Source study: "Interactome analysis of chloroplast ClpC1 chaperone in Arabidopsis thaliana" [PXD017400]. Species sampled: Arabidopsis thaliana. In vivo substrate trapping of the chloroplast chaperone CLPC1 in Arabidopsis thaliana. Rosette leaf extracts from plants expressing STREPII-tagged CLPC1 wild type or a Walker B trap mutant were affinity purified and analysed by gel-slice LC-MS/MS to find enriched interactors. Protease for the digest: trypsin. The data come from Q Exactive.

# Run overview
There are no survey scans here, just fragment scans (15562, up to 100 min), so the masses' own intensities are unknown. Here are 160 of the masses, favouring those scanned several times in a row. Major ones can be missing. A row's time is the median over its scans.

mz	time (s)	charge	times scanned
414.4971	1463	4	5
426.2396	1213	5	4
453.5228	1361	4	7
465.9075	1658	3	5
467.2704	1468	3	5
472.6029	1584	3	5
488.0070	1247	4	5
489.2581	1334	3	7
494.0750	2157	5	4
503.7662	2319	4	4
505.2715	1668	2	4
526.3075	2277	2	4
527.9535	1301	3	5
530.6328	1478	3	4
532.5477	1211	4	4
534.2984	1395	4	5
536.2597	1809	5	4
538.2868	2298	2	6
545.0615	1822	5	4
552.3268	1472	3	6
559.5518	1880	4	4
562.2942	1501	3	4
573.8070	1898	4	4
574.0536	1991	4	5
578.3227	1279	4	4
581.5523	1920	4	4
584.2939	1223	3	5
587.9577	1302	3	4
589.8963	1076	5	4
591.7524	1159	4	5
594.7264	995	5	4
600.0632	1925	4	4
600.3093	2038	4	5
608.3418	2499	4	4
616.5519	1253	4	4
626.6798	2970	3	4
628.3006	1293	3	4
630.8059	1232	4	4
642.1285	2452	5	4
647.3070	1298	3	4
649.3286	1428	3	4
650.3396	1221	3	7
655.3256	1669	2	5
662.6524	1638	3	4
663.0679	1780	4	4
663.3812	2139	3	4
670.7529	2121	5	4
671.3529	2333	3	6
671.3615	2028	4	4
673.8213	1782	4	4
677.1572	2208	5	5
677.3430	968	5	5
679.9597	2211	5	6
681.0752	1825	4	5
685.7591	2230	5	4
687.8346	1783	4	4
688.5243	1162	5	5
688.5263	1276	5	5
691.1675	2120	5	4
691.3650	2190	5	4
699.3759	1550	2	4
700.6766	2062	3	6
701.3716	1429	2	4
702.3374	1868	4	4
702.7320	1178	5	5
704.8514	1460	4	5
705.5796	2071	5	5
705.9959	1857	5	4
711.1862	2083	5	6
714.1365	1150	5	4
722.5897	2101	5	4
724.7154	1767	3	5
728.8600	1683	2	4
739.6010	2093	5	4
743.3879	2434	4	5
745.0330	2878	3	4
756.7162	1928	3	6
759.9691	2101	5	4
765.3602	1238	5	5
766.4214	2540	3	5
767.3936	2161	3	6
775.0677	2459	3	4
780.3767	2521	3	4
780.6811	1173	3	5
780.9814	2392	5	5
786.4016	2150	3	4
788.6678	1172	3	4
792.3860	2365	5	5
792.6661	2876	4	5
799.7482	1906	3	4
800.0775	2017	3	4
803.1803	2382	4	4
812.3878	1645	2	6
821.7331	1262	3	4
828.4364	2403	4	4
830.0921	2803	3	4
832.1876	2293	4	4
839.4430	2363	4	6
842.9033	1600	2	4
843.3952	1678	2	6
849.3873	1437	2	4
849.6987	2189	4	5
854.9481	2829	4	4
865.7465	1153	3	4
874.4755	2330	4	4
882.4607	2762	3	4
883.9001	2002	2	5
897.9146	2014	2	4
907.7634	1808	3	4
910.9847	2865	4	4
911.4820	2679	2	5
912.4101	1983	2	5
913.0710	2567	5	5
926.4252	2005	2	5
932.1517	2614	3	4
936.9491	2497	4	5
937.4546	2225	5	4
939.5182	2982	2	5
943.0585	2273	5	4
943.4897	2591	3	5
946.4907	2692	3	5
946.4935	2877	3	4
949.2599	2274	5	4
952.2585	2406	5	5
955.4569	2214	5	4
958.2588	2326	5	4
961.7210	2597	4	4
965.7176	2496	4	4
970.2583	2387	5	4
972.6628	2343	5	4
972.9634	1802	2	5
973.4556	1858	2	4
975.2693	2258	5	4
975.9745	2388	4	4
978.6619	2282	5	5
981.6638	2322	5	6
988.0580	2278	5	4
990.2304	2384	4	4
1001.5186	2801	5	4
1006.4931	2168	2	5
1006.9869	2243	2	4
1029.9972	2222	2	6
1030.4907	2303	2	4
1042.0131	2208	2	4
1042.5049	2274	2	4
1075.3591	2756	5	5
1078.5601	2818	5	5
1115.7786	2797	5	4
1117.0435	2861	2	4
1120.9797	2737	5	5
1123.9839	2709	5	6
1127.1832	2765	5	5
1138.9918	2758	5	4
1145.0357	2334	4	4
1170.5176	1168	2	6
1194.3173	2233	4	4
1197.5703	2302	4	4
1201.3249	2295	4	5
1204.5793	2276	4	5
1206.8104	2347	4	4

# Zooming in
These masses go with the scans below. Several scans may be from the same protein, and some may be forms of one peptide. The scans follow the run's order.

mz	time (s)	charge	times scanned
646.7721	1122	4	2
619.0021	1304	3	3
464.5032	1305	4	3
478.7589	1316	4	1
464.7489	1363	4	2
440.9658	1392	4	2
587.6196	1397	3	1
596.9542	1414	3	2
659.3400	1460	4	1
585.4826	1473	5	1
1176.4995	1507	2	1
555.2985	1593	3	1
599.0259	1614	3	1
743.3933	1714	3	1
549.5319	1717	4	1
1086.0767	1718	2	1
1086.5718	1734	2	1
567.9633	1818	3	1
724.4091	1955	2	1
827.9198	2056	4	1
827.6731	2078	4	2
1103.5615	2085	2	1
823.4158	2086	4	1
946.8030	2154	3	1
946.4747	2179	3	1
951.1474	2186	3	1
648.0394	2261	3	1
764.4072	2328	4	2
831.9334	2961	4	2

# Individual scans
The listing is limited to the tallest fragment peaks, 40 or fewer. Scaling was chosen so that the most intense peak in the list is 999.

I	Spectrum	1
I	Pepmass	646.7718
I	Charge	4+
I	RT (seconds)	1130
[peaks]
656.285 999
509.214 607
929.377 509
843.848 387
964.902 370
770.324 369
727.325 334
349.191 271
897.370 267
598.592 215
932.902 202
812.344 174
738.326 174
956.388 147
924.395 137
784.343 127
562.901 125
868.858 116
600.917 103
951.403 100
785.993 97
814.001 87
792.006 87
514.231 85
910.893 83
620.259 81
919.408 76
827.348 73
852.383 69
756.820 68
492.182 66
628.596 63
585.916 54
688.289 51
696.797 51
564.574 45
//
Rank 1: FGDENERSRAM(+15.99)TEM(+15.99)NGAFC(+57.02)SSR
Estimated confidence: 0.90
Annotation:
509.214: y4
656.285: y5
727.325: y6
784.343: y7
868.858: y15++
770.324: b13++
843.848: b14++
562.901: b14+++
600.917: b15+++
929.377: b16++
964.902: b17++
492.182: y4-NH3
696.797: b12-H2O++
956.388: b17-NH3++

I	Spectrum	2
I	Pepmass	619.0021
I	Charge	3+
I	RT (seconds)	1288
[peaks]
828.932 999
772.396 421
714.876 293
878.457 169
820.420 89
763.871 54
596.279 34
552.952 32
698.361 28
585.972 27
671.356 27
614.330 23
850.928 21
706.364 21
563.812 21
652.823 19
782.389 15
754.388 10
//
Rank 1: VVIDSNTGRSKGYGFVR
Estimated confidence: 0.99
Annotation:
698.361: y6
563.812: y10++
614.330: y11++
671.356: y12++
714.876: y13++
772.396: y14++
828.932: y15++
552.952: y15+++
878.457: y16++
706.364: y13-NH3++
763.871: y14-NH3++
820.420: y15-NH3++
782.389: b15-H2O++

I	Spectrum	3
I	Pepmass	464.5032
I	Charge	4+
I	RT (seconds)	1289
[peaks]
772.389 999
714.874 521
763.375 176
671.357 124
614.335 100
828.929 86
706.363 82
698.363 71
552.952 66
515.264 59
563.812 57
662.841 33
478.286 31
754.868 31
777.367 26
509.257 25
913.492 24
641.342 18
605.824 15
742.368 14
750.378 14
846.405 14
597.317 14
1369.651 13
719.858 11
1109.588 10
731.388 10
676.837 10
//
The same neutral mass as scan 2, at another charge and at about the same time. Recurring here: that scan's y6, y10++, y11++, y12++, y13++, y14++, y15++ and y15+++.
Rank 1: VVIDSNTGRSKGYGFVR
Estimated confidence: 0.99
Annotation:
641.342: y5
698.363: y6
913.492: y8
563.812: y10++
614.335: y11++
671.357: y12++
714.874: y13++
772.389: y14++
828.929: y15++
552.952: y15+++
1109.588: y10-NH3
605.824: y11-NH3++
662.841: y12-NH3++
706.363: y13-NH3++
763.375: y14-H2O++

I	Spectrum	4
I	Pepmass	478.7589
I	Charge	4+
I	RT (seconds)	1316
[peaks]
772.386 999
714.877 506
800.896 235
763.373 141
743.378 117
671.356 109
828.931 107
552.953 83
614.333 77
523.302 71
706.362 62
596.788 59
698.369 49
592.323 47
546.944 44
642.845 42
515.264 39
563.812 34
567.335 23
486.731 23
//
Rank 1: unassigned

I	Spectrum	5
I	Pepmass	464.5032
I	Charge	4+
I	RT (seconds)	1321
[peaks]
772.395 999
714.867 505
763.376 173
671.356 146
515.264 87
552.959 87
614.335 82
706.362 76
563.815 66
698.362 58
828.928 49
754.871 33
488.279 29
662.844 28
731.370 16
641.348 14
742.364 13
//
Same precursor as scan 3. The peaks in common include scan 3's y6, y10++, y11++, y12++, y13++, y14++, y15++ and y15+++.
Rank 1: VVIDSNTGRSKGYGFVR
Estimated confidence: 0.99
Annotation:
641.348: y5
698.362: y6
563.815: y10++
614.335: y11++
671.356: y12++
714.867: y13++
772.395: y14++
828.928: y15++
552.959: y15+++
515.264: b10++
662.844: y12-NH3++
706.362: y13-NH3++
763.376: y14-H2O++

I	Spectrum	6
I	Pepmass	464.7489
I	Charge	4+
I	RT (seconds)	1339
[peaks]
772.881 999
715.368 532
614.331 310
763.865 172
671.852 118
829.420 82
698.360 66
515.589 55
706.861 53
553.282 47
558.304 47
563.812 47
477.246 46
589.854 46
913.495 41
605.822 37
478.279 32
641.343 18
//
Relative to scan 2, the neutral mass is about 0.98 Da heavier. Shared peaks include that scan's y6, y10++ and y11++. Moved by the same mass, divided by the ion's charge: that scan's y12++ to 671.852, y13++ to 715.368, y14++ to 772.881, y15++ to 829.420, y15+++ to 553.282.
Rank 1: VVIDSN(+0.98)TGRSKGYGFVR
Estimated confidence: 0.98
Annotation:
478.279: y4
641.343: y5
698.360: y6
913.495: y8
563.812: y10++
614.331: y11++
671.852: y12++
715.368: y13++
477.246: y13+++
772.881: y14++
515.589: y14+++
829.420: y15++
553.282: y15+++
605.822: y11-NH3++
706.861: y13-NH3++
763.865: y14-H2O++

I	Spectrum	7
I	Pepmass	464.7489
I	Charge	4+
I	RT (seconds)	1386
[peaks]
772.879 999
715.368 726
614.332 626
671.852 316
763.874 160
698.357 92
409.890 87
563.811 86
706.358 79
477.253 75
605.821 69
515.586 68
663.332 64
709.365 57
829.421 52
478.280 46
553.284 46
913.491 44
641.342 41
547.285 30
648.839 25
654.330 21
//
The same precursor as scan 6. Shared peaks include that scan's y11++, y12++, y13++, y13+++, y14++, y14+++, y15++ and y15+++.
Rank 1: VVIDSN(+0.98)TGRSKGYGFVR
Estimated confidence: 0.99
Annotation:
478.280: y4
641.342: y5
698.357: y6
913.491: y8
563.811: y10++
614.332: y11++
409.890: y11+++
671.852: y12++
715.368: y13++
477.253: y13+++
772.879: y14++
515.586: y14+++
829.421: y15++
553.284: y15+++
605.821: y11-NH3++
663.332: y12-NH3++
706.358: y13-H2O++
763.874: y14-H2O++
709.365: b14-H2O++

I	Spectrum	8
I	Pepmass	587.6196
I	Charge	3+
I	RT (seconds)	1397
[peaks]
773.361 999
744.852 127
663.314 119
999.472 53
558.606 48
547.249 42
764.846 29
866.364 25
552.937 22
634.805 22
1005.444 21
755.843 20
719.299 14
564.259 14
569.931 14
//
Rank 1: SKGYGFVRFGDENER
Estimated confidence: 0.99
Annotation:
547.249: y4
719.299: y6
866.364: y7
634.805: y10++
663.314: y11++
744.852: y12++
773.361: y13++
558.606: y14+++
1005.444: y8-NH3
764.846: y13-NH3++

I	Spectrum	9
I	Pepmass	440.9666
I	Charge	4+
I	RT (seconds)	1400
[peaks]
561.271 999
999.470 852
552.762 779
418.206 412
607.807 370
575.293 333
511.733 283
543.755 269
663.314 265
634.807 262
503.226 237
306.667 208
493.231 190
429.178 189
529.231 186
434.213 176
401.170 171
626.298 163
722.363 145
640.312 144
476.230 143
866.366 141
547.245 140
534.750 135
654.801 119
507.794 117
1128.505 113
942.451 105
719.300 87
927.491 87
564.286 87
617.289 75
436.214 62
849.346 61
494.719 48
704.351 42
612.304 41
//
The same neutral mass as scan 8, in a different charge state and at about the same time. Recurring here: scan 8's y4, y6, y7, y10++ and y11++.
Rank 1: SKGYGFVRFGDENER
Estimated confidence: 0.99
Annotation:
418.206: y3
547.245: y4
719.300: y6
866.366: y7
511.733: y8++
561.271: y9++
634.807: y10++
663.314: y11++
436.214: b4
493.231: b5
640.312: b6
607.807: b11++
529.231: y4-H2O
849.346: y7-NH3
503.226: y8-NH3++
552.762: y9-NH3++
626.298: y10-NH3++
654.801: y11-NH3++
722.363: b7-NH3

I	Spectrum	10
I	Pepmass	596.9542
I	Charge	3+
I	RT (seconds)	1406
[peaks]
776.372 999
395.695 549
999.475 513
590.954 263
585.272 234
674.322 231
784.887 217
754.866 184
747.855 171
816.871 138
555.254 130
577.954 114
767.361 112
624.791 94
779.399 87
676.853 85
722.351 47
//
Rank 1: GYGFVRFGDENERSR
Estimated confidence: 0.60
Annotation:
395.695: y6++
555.254: y9++
784.887: y13++
999.475: b9
624.791: y10-NH3++
674.322: y11-NH3++
747.855: y12-NH3++
776.372: y13-NH3++
590.954: parent-H2O+++

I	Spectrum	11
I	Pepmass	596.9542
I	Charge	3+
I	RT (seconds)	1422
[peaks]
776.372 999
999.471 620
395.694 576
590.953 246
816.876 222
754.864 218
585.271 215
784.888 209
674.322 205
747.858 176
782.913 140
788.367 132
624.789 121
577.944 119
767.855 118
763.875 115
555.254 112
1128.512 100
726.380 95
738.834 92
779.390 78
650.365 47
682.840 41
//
Rank 1: GYGFVRFGDENERSR
Estimated confidence: 0.90
Annotation:
395.694: y6++
555.254: y9++
682.840: y11++
784.888: y13++
577.944: y14+++
999.471: b9
1128.512: b10
624.789: y10-NH3++
674.322: y11-NH3++
747.858: y12-NH3++
776.372: y13-NH3++
590.953: parent-H2O+++

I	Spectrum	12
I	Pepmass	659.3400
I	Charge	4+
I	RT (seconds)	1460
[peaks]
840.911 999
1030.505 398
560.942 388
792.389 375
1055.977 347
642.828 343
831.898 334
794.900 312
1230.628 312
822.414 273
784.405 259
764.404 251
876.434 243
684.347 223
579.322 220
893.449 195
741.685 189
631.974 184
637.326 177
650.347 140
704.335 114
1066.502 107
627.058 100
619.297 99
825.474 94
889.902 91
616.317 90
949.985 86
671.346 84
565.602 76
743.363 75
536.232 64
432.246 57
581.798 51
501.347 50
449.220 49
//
Rank 1: AVLKIGENEPSEHSIHENAYGLAR
Estimated confidence: 0.90
Annotation:
579.322: y5
764.404: y7
893.449: y8
1030.505: y9
1230.628: y11
684.347: y12++
792.389: y14++
840.911: y15++
560.942: y15+++
741.685: y20+++
825.474: b8
876.434: y8-NH3
831.898: y15-H2O++

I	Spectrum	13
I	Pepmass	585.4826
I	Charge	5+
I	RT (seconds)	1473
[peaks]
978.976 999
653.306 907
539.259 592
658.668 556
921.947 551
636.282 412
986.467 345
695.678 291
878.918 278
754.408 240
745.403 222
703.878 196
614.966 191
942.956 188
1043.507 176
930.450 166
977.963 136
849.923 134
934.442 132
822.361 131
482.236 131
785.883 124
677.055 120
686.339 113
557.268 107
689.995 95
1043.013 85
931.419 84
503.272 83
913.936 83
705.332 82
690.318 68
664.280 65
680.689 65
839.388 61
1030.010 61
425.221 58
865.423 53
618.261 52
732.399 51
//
Rank 1: LSWGRSPNKQWRSDSGNQWNGGYSR
Estimated confidence: 0.90
Annotation:
425.221: y3
482.236: y4
539.259: y5
653.306: y6
839.388: y7
849.923: b14++
921.947: b16++
614.966: b16+++
978.976: b17++
1043.013: b18++
695.678: b18+++
636.282: y6-NH3
822.361: y7-NH3
1043.507: b18++ isotope

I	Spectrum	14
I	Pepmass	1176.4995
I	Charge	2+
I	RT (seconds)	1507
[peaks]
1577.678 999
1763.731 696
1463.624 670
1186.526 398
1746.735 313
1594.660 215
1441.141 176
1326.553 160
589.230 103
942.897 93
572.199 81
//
Rank 1: SDSGNQWNGGYSRGQGYNNGYA
Estimated confidence: 0.60
Annotation:
1186.526: y11
1463.624: y14
1577.678: y15
1763.731: y16
589.230: b6
1594.660: b15
1746.735: y16-NH3
572.199: b6-NH3

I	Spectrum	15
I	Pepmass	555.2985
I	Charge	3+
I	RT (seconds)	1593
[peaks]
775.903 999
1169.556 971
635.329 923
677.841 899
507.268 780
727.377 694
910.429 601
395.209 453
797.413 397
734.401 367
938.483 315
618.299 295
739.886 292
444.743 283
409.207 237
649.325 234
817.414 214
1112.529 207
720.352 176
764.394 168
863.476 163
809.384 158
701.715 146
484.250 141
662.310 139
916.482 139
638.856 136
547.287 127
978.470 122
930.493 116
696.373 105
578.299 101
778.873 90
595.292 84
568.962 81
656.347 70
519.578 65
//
Rank 1: IPVGKGC(+71.04)GFVQFANR
Estimated confidence: 0.90
Annotation:
507.268: y4
635.329: y5
734.401: y6
938.483: y8
1112.529: y9
1169.556: y10
649.325: y11++
677.841: y12++
727.377: y13++
775.903: y14++
930.493: b9
618.299: y5-NH3

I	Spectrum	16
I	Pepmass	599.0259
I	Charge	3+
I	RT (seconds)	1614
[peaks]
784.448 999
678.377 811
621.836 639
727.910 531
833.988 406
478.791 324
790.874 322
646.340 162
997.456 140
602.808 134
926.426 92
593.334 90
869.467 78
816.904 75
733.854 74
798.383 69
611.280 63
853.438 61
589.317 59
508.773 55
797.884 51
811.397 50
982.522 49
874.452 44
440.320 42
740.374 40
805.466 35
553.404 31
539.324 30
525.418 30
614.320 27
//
Rank 1: KVLVIGGGDGGVLREVAR
Estimated confidence: 0.90
Annotation:
478.791: y9++
621.836: y13++
678.377: y14++
727.910: y15++
784.448: y16++
833.988: y17++
440.320: b4
553.404: b5
525.418: a5

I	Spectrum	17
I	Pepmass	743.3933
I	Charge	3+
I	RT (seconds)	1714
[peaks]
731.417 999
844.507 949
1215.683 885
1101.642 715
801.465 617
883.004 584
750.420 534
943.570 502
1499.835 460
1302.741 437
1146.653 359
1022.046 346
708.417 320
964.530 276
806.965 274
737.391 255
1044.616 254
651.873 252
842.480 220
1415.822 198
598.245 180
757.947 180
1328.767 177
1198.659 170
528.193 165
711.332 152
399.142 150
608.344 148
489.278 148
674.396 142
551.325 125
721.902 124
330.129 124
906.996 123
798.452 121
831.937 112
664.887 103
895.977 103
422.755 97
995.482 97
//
Rank 1: QSAEEAIGNLNGTVIGK(+57.02)NTVR
Estimated confidence: 0.90
Annotation:
489.278: y4
674.396: y5
731.417: y6
844.507: y7
422.755: y7++
943.570: y8
1044.616: y9
1101.642: y10
551.325: y10++
1215.683: y11
608.344: y11++
1328.767: y12
664.887: y12++
721.902: y13++
1499.835: y14
750.420: y14++
806.965: y15++
842.480: y16++
906.996: y17++
1198.659: y11-NH3
798.452: y15-NH3++
528.193: b5-NH3
598.245: b6-H2O
711.332: b7-H2O
995.482: b10-H2O
737.391: parent-H2O+++
330.129: int. AEE

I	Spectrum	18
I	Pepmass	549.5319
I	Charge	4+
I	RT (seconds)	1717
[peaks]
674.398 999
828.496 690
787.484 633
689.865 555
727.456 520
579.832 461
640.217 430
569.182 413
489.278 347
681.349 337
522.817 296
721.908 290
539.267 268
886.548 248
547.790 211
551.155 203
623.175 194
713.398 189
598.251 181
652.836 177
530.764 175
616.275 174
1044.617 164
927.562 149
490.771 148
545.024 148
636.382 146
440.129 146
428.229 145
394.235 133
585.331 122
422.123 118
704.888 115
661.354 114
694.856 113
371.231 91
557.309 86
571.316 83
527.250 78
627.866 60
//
Rank 1: QSAEEAIGNLNGTVIGKNTVR + an aluminium ion in place of three protons (+23.958 Da) (site open)
Estimated confidence: 0.90
Annotation:
489.278: y4
674.398: y6
787.484: y7
394.235: y7++
886.548: y8
1044.617: y10
522.817: y10++
579.832: y11++
636.382: y12++
721.908: y14++
440.129: b4
569.182: b5
640.217: b6
571.316: y11-NH3++
627.866: y12-NH3++
713.398: y14-NH3++
422.123: b4-H2O
545.024: parent-H2O++++
371.231: int. GTVI

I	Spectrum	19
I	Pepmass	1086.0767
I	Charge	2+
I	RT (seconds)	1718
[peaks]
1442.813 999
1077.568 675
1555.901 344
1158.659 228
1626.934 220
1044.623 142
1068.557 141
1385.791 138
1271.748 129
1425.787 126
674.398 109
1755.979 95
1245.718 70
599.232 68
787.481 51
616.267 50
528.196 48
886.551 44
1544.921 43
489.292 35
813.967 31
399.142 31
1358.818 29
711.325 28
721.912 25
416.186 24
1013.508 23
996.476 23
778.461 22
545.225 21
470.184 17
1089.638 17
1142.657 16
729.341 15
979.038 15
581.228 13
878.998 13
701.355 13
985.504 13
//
Against scan 17, the neutral mass is about 57.02 Da lighter. Shifted by that mass: scan 17's y6 to 674.398, y7 to 787.481, y8 to 886.551, y10 to 1044.623, y11 to 1158.659.
Rank 1: QSAEEAIGNLNGTVIGKNTVR
Estimated confidence: 0.99
Annotation:
674.398: y6
787.481: y7
886.551: y8
1044.623: y10
1158.659: y11
1271.748: y12
1385.791: y13
1442.813: y14
721.912: y14++
1555.901: y15
778.461: y15++
1626.934: y16
813.967: y16++
1755.979: y17
416.186: b4
545.225: b5
616.267: b6
729.341: b7
1013.508: b10
1425.787: y14-NH3
528.196: b5-NH3
599.232: b6-NH3
711.325: b7-H2O
996.476: b10-NH3
701.355: a7
985.504: a10
1077.568: parent-NH3++

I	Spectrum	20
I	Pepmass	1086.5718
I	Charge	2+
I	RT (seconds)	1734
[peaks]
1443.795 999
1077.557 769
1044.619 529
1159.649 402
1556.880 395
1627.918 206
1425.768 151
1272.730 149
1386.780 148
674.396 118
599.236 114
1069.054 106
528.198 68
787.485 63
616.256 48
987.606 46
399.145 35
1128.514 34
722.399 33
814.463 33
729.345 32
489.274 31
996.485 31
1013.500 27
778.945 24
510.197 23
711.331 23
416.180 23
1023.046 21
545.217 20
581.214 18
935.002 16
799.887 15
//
Compared with scan 19, the neutral mass is about 0.99 Da heavier. Shared peaks include that scan's b4, b5, b6, b7, b10, y6, y7 and y10. Moved by the same mass, divided by the ion's charge: that scan's y11 to 1159.649, y12 to 1272.730, y13 to 1386.780, y14 to 1443.795, y14++ to 722.399.
Rank 1: QSAEEAIGNLN(+0.98)GTVIGKNTVR
Estimated confidence: 0.99
Annotation:
489.274: y4
674.396: y6
787.485: y7
987.606: y9
1044.619: y10
1159.649: y11
1272.730: y12
1386.780: y13
1443.795: y14
722.399: y14++
1556.880: y15
778.945: y15++
1627.918: y16
814.463: y16++
416.180: b4
545.217: b5
616.256: b6
729.345: b7
1013.500: b10
1128.514: b11
1425.768: y14-H2O
935.002: y18-NH3++
528.198: b5-NH3
599.236: b6-NH3
711.331: b7-H2O
1077.557: parent-H2O++

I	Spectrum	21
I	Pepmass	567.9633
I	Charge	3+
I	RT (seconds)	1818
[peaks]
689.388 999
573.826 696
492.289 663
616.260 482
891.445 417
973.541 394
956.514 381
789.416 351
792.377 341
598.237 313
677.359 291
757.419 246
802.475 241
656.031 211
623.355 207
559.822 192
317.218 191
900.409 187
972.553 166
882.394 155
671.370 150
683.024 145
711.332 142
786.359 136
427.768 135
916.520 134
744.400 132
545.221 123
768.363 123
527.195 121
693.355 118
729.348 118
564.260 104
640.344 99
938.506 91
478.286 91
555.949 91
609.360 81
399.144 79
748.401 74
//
Compared with scan 20, the neutral mass is about 470.26 Da lighter. Shared peaks include that scan's b5, b6 and b7. Moved by the same mass: scan 20's y7 to 317.218 (y3 here), y11 to 689.388 (y7 here), y12 to 802.475 (y8 here), y13 to 916.520 (y9 here), y14 to 973.541 (y10 here).
Rank 1: QSAEEAIGNLN(+0.98)GTVIGK
Estimated confidence: 0.85
Annotation:
317.218: y3
689.388: y7
802.475: y8
916.520: y9
973.541: y10
545.221: b5
616.260: b6
729.348: b7
786.359: b8
900.409: b9
671.370: y7-H2O
956.514: y10-NH3
399.144: b4-NH3
598.237: b6-H2O
711.332: b7-H2O
768.363: b8-H2O
882.394: b9-H2O

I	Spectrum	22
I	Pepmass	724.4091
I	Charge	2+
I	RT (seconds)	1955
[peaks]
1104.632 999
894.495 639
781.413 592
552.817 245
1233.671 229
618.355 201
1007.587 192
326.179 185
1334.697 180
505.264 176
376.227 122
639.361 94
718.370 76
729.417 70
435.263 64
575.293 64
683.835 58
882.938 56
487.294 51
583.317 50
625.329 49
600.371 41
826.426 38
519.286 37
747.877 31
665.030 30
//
Rank 1: ITEPIIYIETQK
Estimated confidence: 0.99
Annotation:
505.264: y4
618.355: y5
781.413: y6
894.495: y7
1007.587: y8
1104.632: y9
552.817: y9++
1233.671: y10
1334.697: y11
487.294: int. PIIY
519.286: int. IYIE
729.417: int. PIIYIE

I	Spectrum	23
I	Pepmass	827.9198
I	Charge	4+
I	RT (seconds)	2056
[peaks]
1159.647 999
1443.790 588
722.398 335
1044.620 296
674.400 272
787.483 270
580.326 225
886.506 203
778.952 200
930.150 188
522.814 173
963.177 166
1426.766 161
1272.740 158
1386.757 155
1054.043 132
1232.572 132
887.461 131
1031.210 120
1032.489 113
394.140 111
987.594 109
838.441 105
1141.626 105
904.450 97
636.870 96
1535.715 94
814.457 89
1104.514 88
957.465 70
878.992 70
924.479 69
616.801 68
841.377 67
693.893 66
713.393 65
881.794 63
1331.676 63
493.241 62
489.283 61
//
Against scan 20, the neutral mass is about 1136.52 Da heavier. Shared peaks include that scan's y10, y11, y12, y13, y14, y14++, y15++ and y16++.
Rank 1: GC(+57.02)GFVQFANRQSAEEAIGNLN(+0.98)GTVIGKNTVR
Estimated confidence: 0.99
Annotation:
489.283: y4
674.400: y6
787.483: y7
987.594: y9
1044.620: y10
522.814: y10++
1159.647: y11
580.326: y11++
1272.740: y12
636.870: y12++
1386.757: y13
693.893: y13++
1443.790: y14
722.398: y14++
778.952: y15++
814.457: y16++
878.992: y17++
838.441: y24+++
887.461: y25+++
930.150: y26+++
963.177: y27+++
1031.210: y29+++
841.377: b15++
1141.626: y11-H2O
1426.766: y14-NH3
713.393: y14-H2O++

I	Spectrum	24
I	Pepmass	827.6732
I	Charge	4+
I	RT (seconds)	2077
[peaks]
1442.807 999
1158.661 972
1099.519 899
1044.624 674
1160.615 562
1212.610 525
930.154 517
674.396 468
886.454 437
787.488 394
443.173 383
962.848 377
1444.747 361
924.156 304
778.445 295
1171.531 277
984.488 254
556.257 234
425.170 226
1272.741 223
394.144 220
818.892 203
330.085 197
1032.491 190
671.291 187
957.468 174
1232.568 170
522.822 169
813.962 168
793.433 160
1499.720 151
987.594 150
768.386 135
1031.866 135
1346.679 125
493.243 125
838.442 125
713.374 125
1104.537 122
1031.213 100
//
Relative to scan 23, this peptide measures about 0.99 Da lighter. Recurring here: scan 23's y6, y7, y9 and y10. Shifted by that mass, divided by the ion's charge: that scan's y11 to 1158.661, y14 to 1442.807, y15++ to 778.445, y16++ to 813.962, y27+++ to 962.848.
Rank 1: GC(+57.02)GFVQFANRQSAEEAIGNLNGTVIGKNTVR
Estimated confidence: 0.90
Annotation:
674.396: y6
787.488: y7
987.594: y9
1044.624: y10
1158.661: y11
1442.807: y14
778.445: y15++
813.962: y16++
962.848: y27+++

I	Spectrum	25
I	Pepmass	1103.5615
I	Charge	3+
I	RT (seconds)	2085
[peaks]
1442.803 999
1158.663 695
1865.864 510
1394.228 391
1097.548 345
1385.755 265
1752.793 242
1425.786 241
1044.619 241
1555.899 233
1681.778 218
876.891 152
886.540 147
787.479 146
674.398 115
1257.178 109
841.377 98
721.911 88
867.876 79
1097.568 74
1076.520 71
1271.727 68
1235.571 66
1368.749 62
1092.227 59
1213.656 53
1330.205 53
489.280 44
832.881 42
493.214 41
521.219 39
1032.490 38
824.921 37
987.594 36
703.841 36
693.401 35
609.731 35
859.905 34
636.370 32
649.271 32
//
Rank 1: GC(+57.02)GFVQFANRQSAEEAIGNLNGTVIGKNTVR via the M+1 peak
Estimated confidence: 0.90
Annotation:
489.280: y4
674.398: y6
787.479: y7
886.540: y8
987.594: y9
1044.619: y10
1158.663: y11
1271.727: y12
636.370: y12++
693.401: y13++
1442.803: y14
721.911: y14++
1555.899: y15
1330.205: y25++
1394.228: y26++
521.219: b5
649.271: b6
841.377: b15++
1752.793: b16
876.891: b16++
1865.864: b17
1368.749: y13-NH3
1425.786: y14-NH3
867.876: b16-H2O++
1097.548: parent-NH3+++

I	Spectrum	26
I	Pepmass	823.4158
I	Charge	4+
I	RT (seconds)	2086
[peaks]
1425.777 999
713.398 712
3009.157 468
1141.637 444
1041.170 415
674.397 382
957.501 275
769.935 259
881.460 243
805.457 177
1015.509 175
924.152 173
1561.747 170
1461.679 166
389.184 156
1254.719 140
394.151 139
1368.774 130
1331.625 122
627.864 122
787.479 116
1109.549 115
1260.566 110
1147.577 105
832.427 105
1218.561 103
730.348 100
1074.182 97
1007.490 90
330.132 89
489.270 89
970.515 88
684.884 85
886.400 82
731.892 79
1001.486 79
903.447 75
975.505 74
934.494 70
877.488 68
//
Rank 1: GC(+57.02)GFVQFANRQSAEEAIGNLN(-17.03)GTVIGKNTVR
Estimated confidence: 0.35
Annotation:
489.270: y4
674.397: y6
787.479: y7
1141.637: y11
1254.719: y12
627.864: y12++
1368.774: y13
684.884: y13++
1425.777: y14
713.398: y14++
769.935: y15++
805.457: y16++
934.494: y18++
832.427: y24+++
881.460: y25+++
924.152: y26+++
330.132: int. AEE

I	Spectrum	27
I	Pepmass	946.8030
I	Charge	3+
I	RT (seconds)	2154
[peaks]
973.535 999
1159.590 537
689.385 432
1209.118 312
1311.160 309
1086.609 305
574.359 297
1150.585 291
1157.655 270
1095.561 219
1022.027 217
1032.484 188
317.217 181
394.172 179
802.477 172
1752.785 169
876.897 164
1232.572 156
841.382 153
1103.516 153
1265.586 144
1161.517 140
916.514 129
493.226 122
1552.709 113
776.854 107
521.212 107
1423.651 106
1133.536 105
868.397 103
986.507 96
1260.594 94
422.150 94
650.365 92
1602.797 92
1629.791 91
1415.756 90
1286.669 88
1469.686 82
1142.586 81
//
Against scan 23, this peptide measures about 470.26 Da lighter. Shared peaks include that scan's b15++. Shifted by that mass: scan 23's y7 to 317.217 (y3 here), y10 to 574.359 (y6 here), y11 to 689.385 (y7 here), y12 to 802.477 (y8 here), y13 to 916.514 (y9 here).
Rank 1: GC(+57.02)GFVQFANRQSAEEAIGNLN(+0.98)GTVIGK
Estimated confidence: 0.98
Annotation:
317.217: y3
574.359: y6
689.385: y7
802.477: y8
916.514: y9
973.535: y10
1086.609: y11
1157.655: y12
1415.756: y14
986.507: y19++
1022.027: y20++
1095.561: y21++
1159.590: y22++
1209.118: y23++
1311.160: y25++
422.150: b4
521.212: b5
1265.586: b11
1423.651: b13
1552.709: b14
776.854: b14++
841.382: b15++
1752.785: b16
876.897: b16++
1161.517: b22++
1150.585: y22-H2O++
493.226: a5

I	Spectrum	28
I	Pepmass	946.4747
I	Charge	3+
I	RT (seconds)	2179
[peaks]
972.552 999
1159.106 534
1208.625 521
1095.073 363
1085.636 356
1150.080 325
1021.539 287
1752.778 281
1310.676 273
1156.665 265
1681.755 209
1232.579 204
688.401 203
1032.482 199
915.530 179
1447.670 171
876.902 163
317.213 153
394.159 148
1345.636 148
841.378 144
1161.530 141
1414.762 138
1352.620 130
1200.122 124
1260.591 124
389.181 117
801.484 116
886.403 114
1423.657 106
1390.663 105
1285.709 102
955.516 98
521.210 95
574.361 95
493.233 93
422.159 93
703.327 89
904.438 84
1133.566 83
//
Compared with scan 27, this peptide measures about 0.98 Da lighter. The peaks in common include that scan's b5, b13, b15++, b16, b16++, y3 and y6. Moved by the same mass: that scan's y7 to 688.401, y8 to 801.484, y9 to 915.530, y10 to 972.552, y11 to 1085.636.
Rank 1: GC(+57.02)GFVQFANRQSAEEAIGNLNGTVIGK
Estimated confidence: 0.99
Annotation:
317.213: y3
574.361: y6
688.401: y7
801.484: y8
915.530: y9
972.552: y10
1085.636: y11
1156.665: y12
1285.709: y13
1414.762: y14
1021.539: y20++
1095.073: y21++
1159.106: y22++
1208.625: y23++
1310.676: y25++
521.210: b5
1352.620: b12
1423.657: b13
1681.755: b15
841.378: b15++
1752.778: b16
876.902: b16++
955.516: y10-NH3
1150.080: y22-H2O++
1200.122: y23-NH3++
703.327: b13-H2O++

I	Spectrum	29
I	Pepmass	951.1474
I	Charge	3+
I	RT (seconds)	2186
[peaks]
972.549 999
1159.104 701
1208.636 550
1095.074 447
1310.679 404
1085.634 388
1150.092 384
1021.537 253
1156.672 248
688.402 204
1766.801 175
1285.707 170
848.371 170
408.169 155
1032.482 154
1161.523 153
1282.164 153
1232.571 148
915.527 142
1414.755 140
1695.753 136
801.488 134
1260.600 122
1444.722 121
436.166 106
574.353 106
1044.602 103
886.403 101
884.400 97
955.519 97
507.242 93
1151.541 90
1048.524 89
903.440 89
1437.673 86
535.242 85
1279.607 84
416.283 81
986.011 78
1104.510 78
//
Relative to scan 28, this peptide measures about 14.02 Da heavier. Recurring here: scan 28's y12, y13, y14, y20++, y21++, y22++, y23++ and y25++. Moved by the same mass, divided by the ion's charge: that scan's b13 to 1437.673, b15 to 1695.753, b15++ to 848.371, b16 to 1766.801.
Rank 1: GC(+71.04)GFVQFANRQSAEEAIGNLNGTVIGK
Estimated confidence: 0.75
Annotation:
416.283: y4
574.353: y6
688.402: y7
801.488: y8
915.527: y9
972.549: y10
1085.634: y11
1156.672: y12
1285.707: y13
1414.755: y14
986.011: y19++
1021.537: y20++
1095.074: y21++
1159.104: y22++
1208.636: y23++
1282.164: y24++
1310.679: y25++
436.166: b4
535.242: b5
1151.541: b10
1279.607: b11
1437.673: b13
1695.753: b15
848.371: b15++
1766.801: b16
955.519: y10-NH3
1150.092: y22-H2O++
408.169: a4
507.242: a5

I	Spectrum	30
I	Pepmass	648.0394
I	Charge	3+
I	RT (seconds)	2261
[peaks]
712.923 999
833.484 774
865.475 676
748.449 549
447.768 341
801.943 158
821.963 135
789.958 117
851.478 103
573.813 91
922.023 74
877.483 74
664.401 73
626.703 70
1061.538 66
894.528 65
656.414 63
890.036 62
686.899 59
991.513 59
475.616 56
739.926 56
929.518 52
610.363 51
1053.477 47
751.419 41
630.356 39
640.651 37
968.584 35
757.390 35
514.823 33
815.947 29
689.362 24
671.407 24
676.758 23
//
Rank 1: VLSM(+15.99)APGLERLNILPFR
Estimated confidence: 0.90
Annotation:
514.823: y8++
664.401: y11++
712.923: y12++
748.449: y13++
821.963: y14++
865.475: y15++
922.023: y16++
739.926: y13-NH3++
833.484: y15-CH4SO++
626.703: parent-CH4SO+++

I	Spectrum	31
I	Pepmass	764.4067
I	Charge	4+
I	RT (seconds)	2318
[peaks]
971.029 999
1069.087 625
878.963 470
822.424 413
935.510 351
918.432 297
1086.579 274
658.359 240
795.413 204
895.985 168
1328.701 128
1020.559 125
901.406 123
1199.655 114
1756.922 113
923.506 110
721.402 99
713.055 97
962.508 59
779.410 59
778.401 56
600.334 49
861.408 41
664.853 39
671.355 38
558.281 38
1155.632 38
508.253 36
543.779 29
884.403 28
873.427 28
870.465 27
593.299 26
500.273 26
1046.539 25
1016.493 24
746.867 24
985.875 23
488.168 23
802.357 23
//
Rank 1: VALFNSDGNPVAILSDIEIYKHPKEER
Estimated confidence: 0.99
Annotation:
658.359: y5
795.413: y6
923.506: y7
1086.579: y8
1199.655: y9
600.334: y9++
1328.701: y10
664.853: y10++
721.402: y11++
822.424: y13++
1756.922: y14
878.963: y14++
935.510: y15++
971.029: y16++
1020.559: y17++
1069.087: y18++
713.055: y18+++
918.432: b9
870.465: y14-NH3++
962.508: y16-NH3++
901.406: b9-NH3

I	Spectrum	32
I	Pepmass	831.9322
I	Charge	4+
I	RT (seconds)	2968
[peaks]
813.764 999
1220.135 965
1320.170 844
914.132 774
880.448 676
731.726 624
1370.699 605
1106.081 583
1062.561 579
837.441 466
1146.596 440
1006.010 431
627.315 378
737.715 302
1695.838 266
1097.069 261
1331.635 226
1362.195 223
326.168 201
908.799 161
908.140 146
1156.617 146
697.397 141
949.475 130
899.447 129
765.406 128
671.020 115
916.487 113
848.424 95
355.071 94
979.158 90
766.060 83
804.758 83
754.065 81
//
Rank 1: ALRDQLDSW(+31.99)VDKVHTTLLSVEAETPDLVAA
Estimated confidence: 0.35
Annotation:
697.397: b6
899.447: b8
1331.635: b11
1695.838: b14
848.424: b14++
949.475: b16++
1006.010: b17++
671.020: b17+++
1062.561: b18++
1106.081: b19++
737.715: b19+++
1220.135: b21++
813.764: b21+++
837.441: b22+++
1320.170: b23++
880.448: b23+++
1370.699: b24++
914.132: b24+++
1097.069: b19-H2O++
1146.596: b20-H2O++
1362.195: b24-NH3++

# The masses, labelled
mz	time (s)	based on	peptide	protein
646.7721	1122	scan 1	FGDENERSRAM(+15.99)TEM(+15.99)NGAFC(+57.02)SSR	RBP47A
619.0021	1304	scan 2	VVIDSNTGRSKGYGFVR	RBP47A (or a close relative)
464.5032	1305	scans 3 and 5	VVIDSNTGRSKGYGFVR	RBP47A (or a close relative)
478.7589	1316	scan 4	no label	-
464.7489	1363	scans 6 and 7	VVIDSN(+0.98)TGRSKGYGFVR	RBP47A (or a close relative)
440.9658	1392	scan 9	SKGYGFVRFGDENER	RBP47A (or a close relative)
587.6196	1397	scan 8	SKGYGFVRFGDENER	RBP47A (or a close relative)
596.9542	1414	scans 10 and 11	GYGFVRFGDENERSR	RBP47A (or a close relative)
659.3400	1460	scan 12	AVLKIGENEPSEHSIHENAYGLAR	FBA8
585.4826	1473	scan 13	LSWGRSPNKQWRSDSGNQWNGGYSR	RBP47A
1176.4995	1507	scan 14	SDSGNQWNGGYSRGQGYNNGYA (uncertain)	RBP47A, if the peptide is right
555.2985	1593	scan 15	IPVGKGC(+71.04)GFVQFANR	RBP47A
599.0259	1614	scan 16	KVLVIGGGDGGVLREVAR	SPDSYN2 (or a close relative)
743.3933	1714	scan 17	QSAEEAIGNLNGTVIGK(+57.02)NTVR	RBP47A
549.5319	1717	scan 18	QSAEEAIGNLNGTVIGKNTVR and an aluminium ion in place of three protons (+23.958 Da), position not fixed by the fragments	RBP47A
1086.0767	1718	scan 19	QSAEEAIGNLNGTVIGKNTVR	RBP47A
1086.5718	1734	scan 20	QSAEEAIGNLN(+0.98)GTVIGKNTVR	RBP47A
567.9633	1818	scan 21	QSAEEAIGNLN(+0.98)GTVIGK	RBP47A
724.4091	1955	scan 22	ITEPIIYIETQK	RPN9A
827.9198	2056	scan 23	GC(+57.02)GFVQFANRQSAEEAIGNLN(+0.98)GTVIGKNTVR	RBP47A
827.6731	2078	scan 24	GC(+57.02)GFVQFANRQSAEEAIGNLNGTVIGKNTVR	RBP47A
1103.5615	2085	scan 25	GC(+57.02)GFVQFANRQSAEEAIGNLNGTVIGKNTVR via the M+1 peak	RBP47A
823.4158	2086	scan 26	GC(+57.02)GFVQFANRQSAEEAIGNLN(-17.03)GTVIGKNTVR (only a guess)	RBP47A, if the peptide is right
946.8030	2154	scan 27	GC(+57.02)GFVQFANRQSAEEAIGNLN(+0.98)GTVIGK	RBP47A
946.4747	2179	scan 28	GC(+57.02)GFVQFANRQSAEEAIGNLNGTVIGK	RBP47A
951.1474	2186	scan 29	GC(+71.04)GFVQFANRQSAEEAIGNLNGTVIGK (uncertain)	RBP47A, if the peptide is right
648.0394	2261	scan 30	VLSM(+15.99)APGLERLNILPFR	APS1 (or a close relative)
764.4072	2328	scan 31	VALFNSDGNPVAILSDIEIYKHPKEER	APS1
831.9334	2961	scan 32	ALRDQLDSW(+31.99)VDKVHTTLLSVEAETPDLVAA (only a guess)	RPN9A, if the peptide is right

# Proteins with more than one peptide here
- Scans 1, 2, 3, 5, 6, 7, 8, 9, 11, 13, 15, 17, 18, 19, 20, 21, 23, 24, 25, 27 and 28: 10 peptides of Polyadenylate-binding protein RBP47A (RBP47A, F4I3B3). These scans cover residues 245-283 and 358-418 of its 445 residues. 3 of the peptides could also come from a close relative. Scans 10, 14, 26 and 29 may belong here too.
- Scans 30 and 31: 2 peptides of ATP sulfurylase 1, chloroplastic (APS1, Q9LIK9). These scans cover residues 152-178 and 373-389 of its 463 residues. 1 of the peptides could also come from a close relative.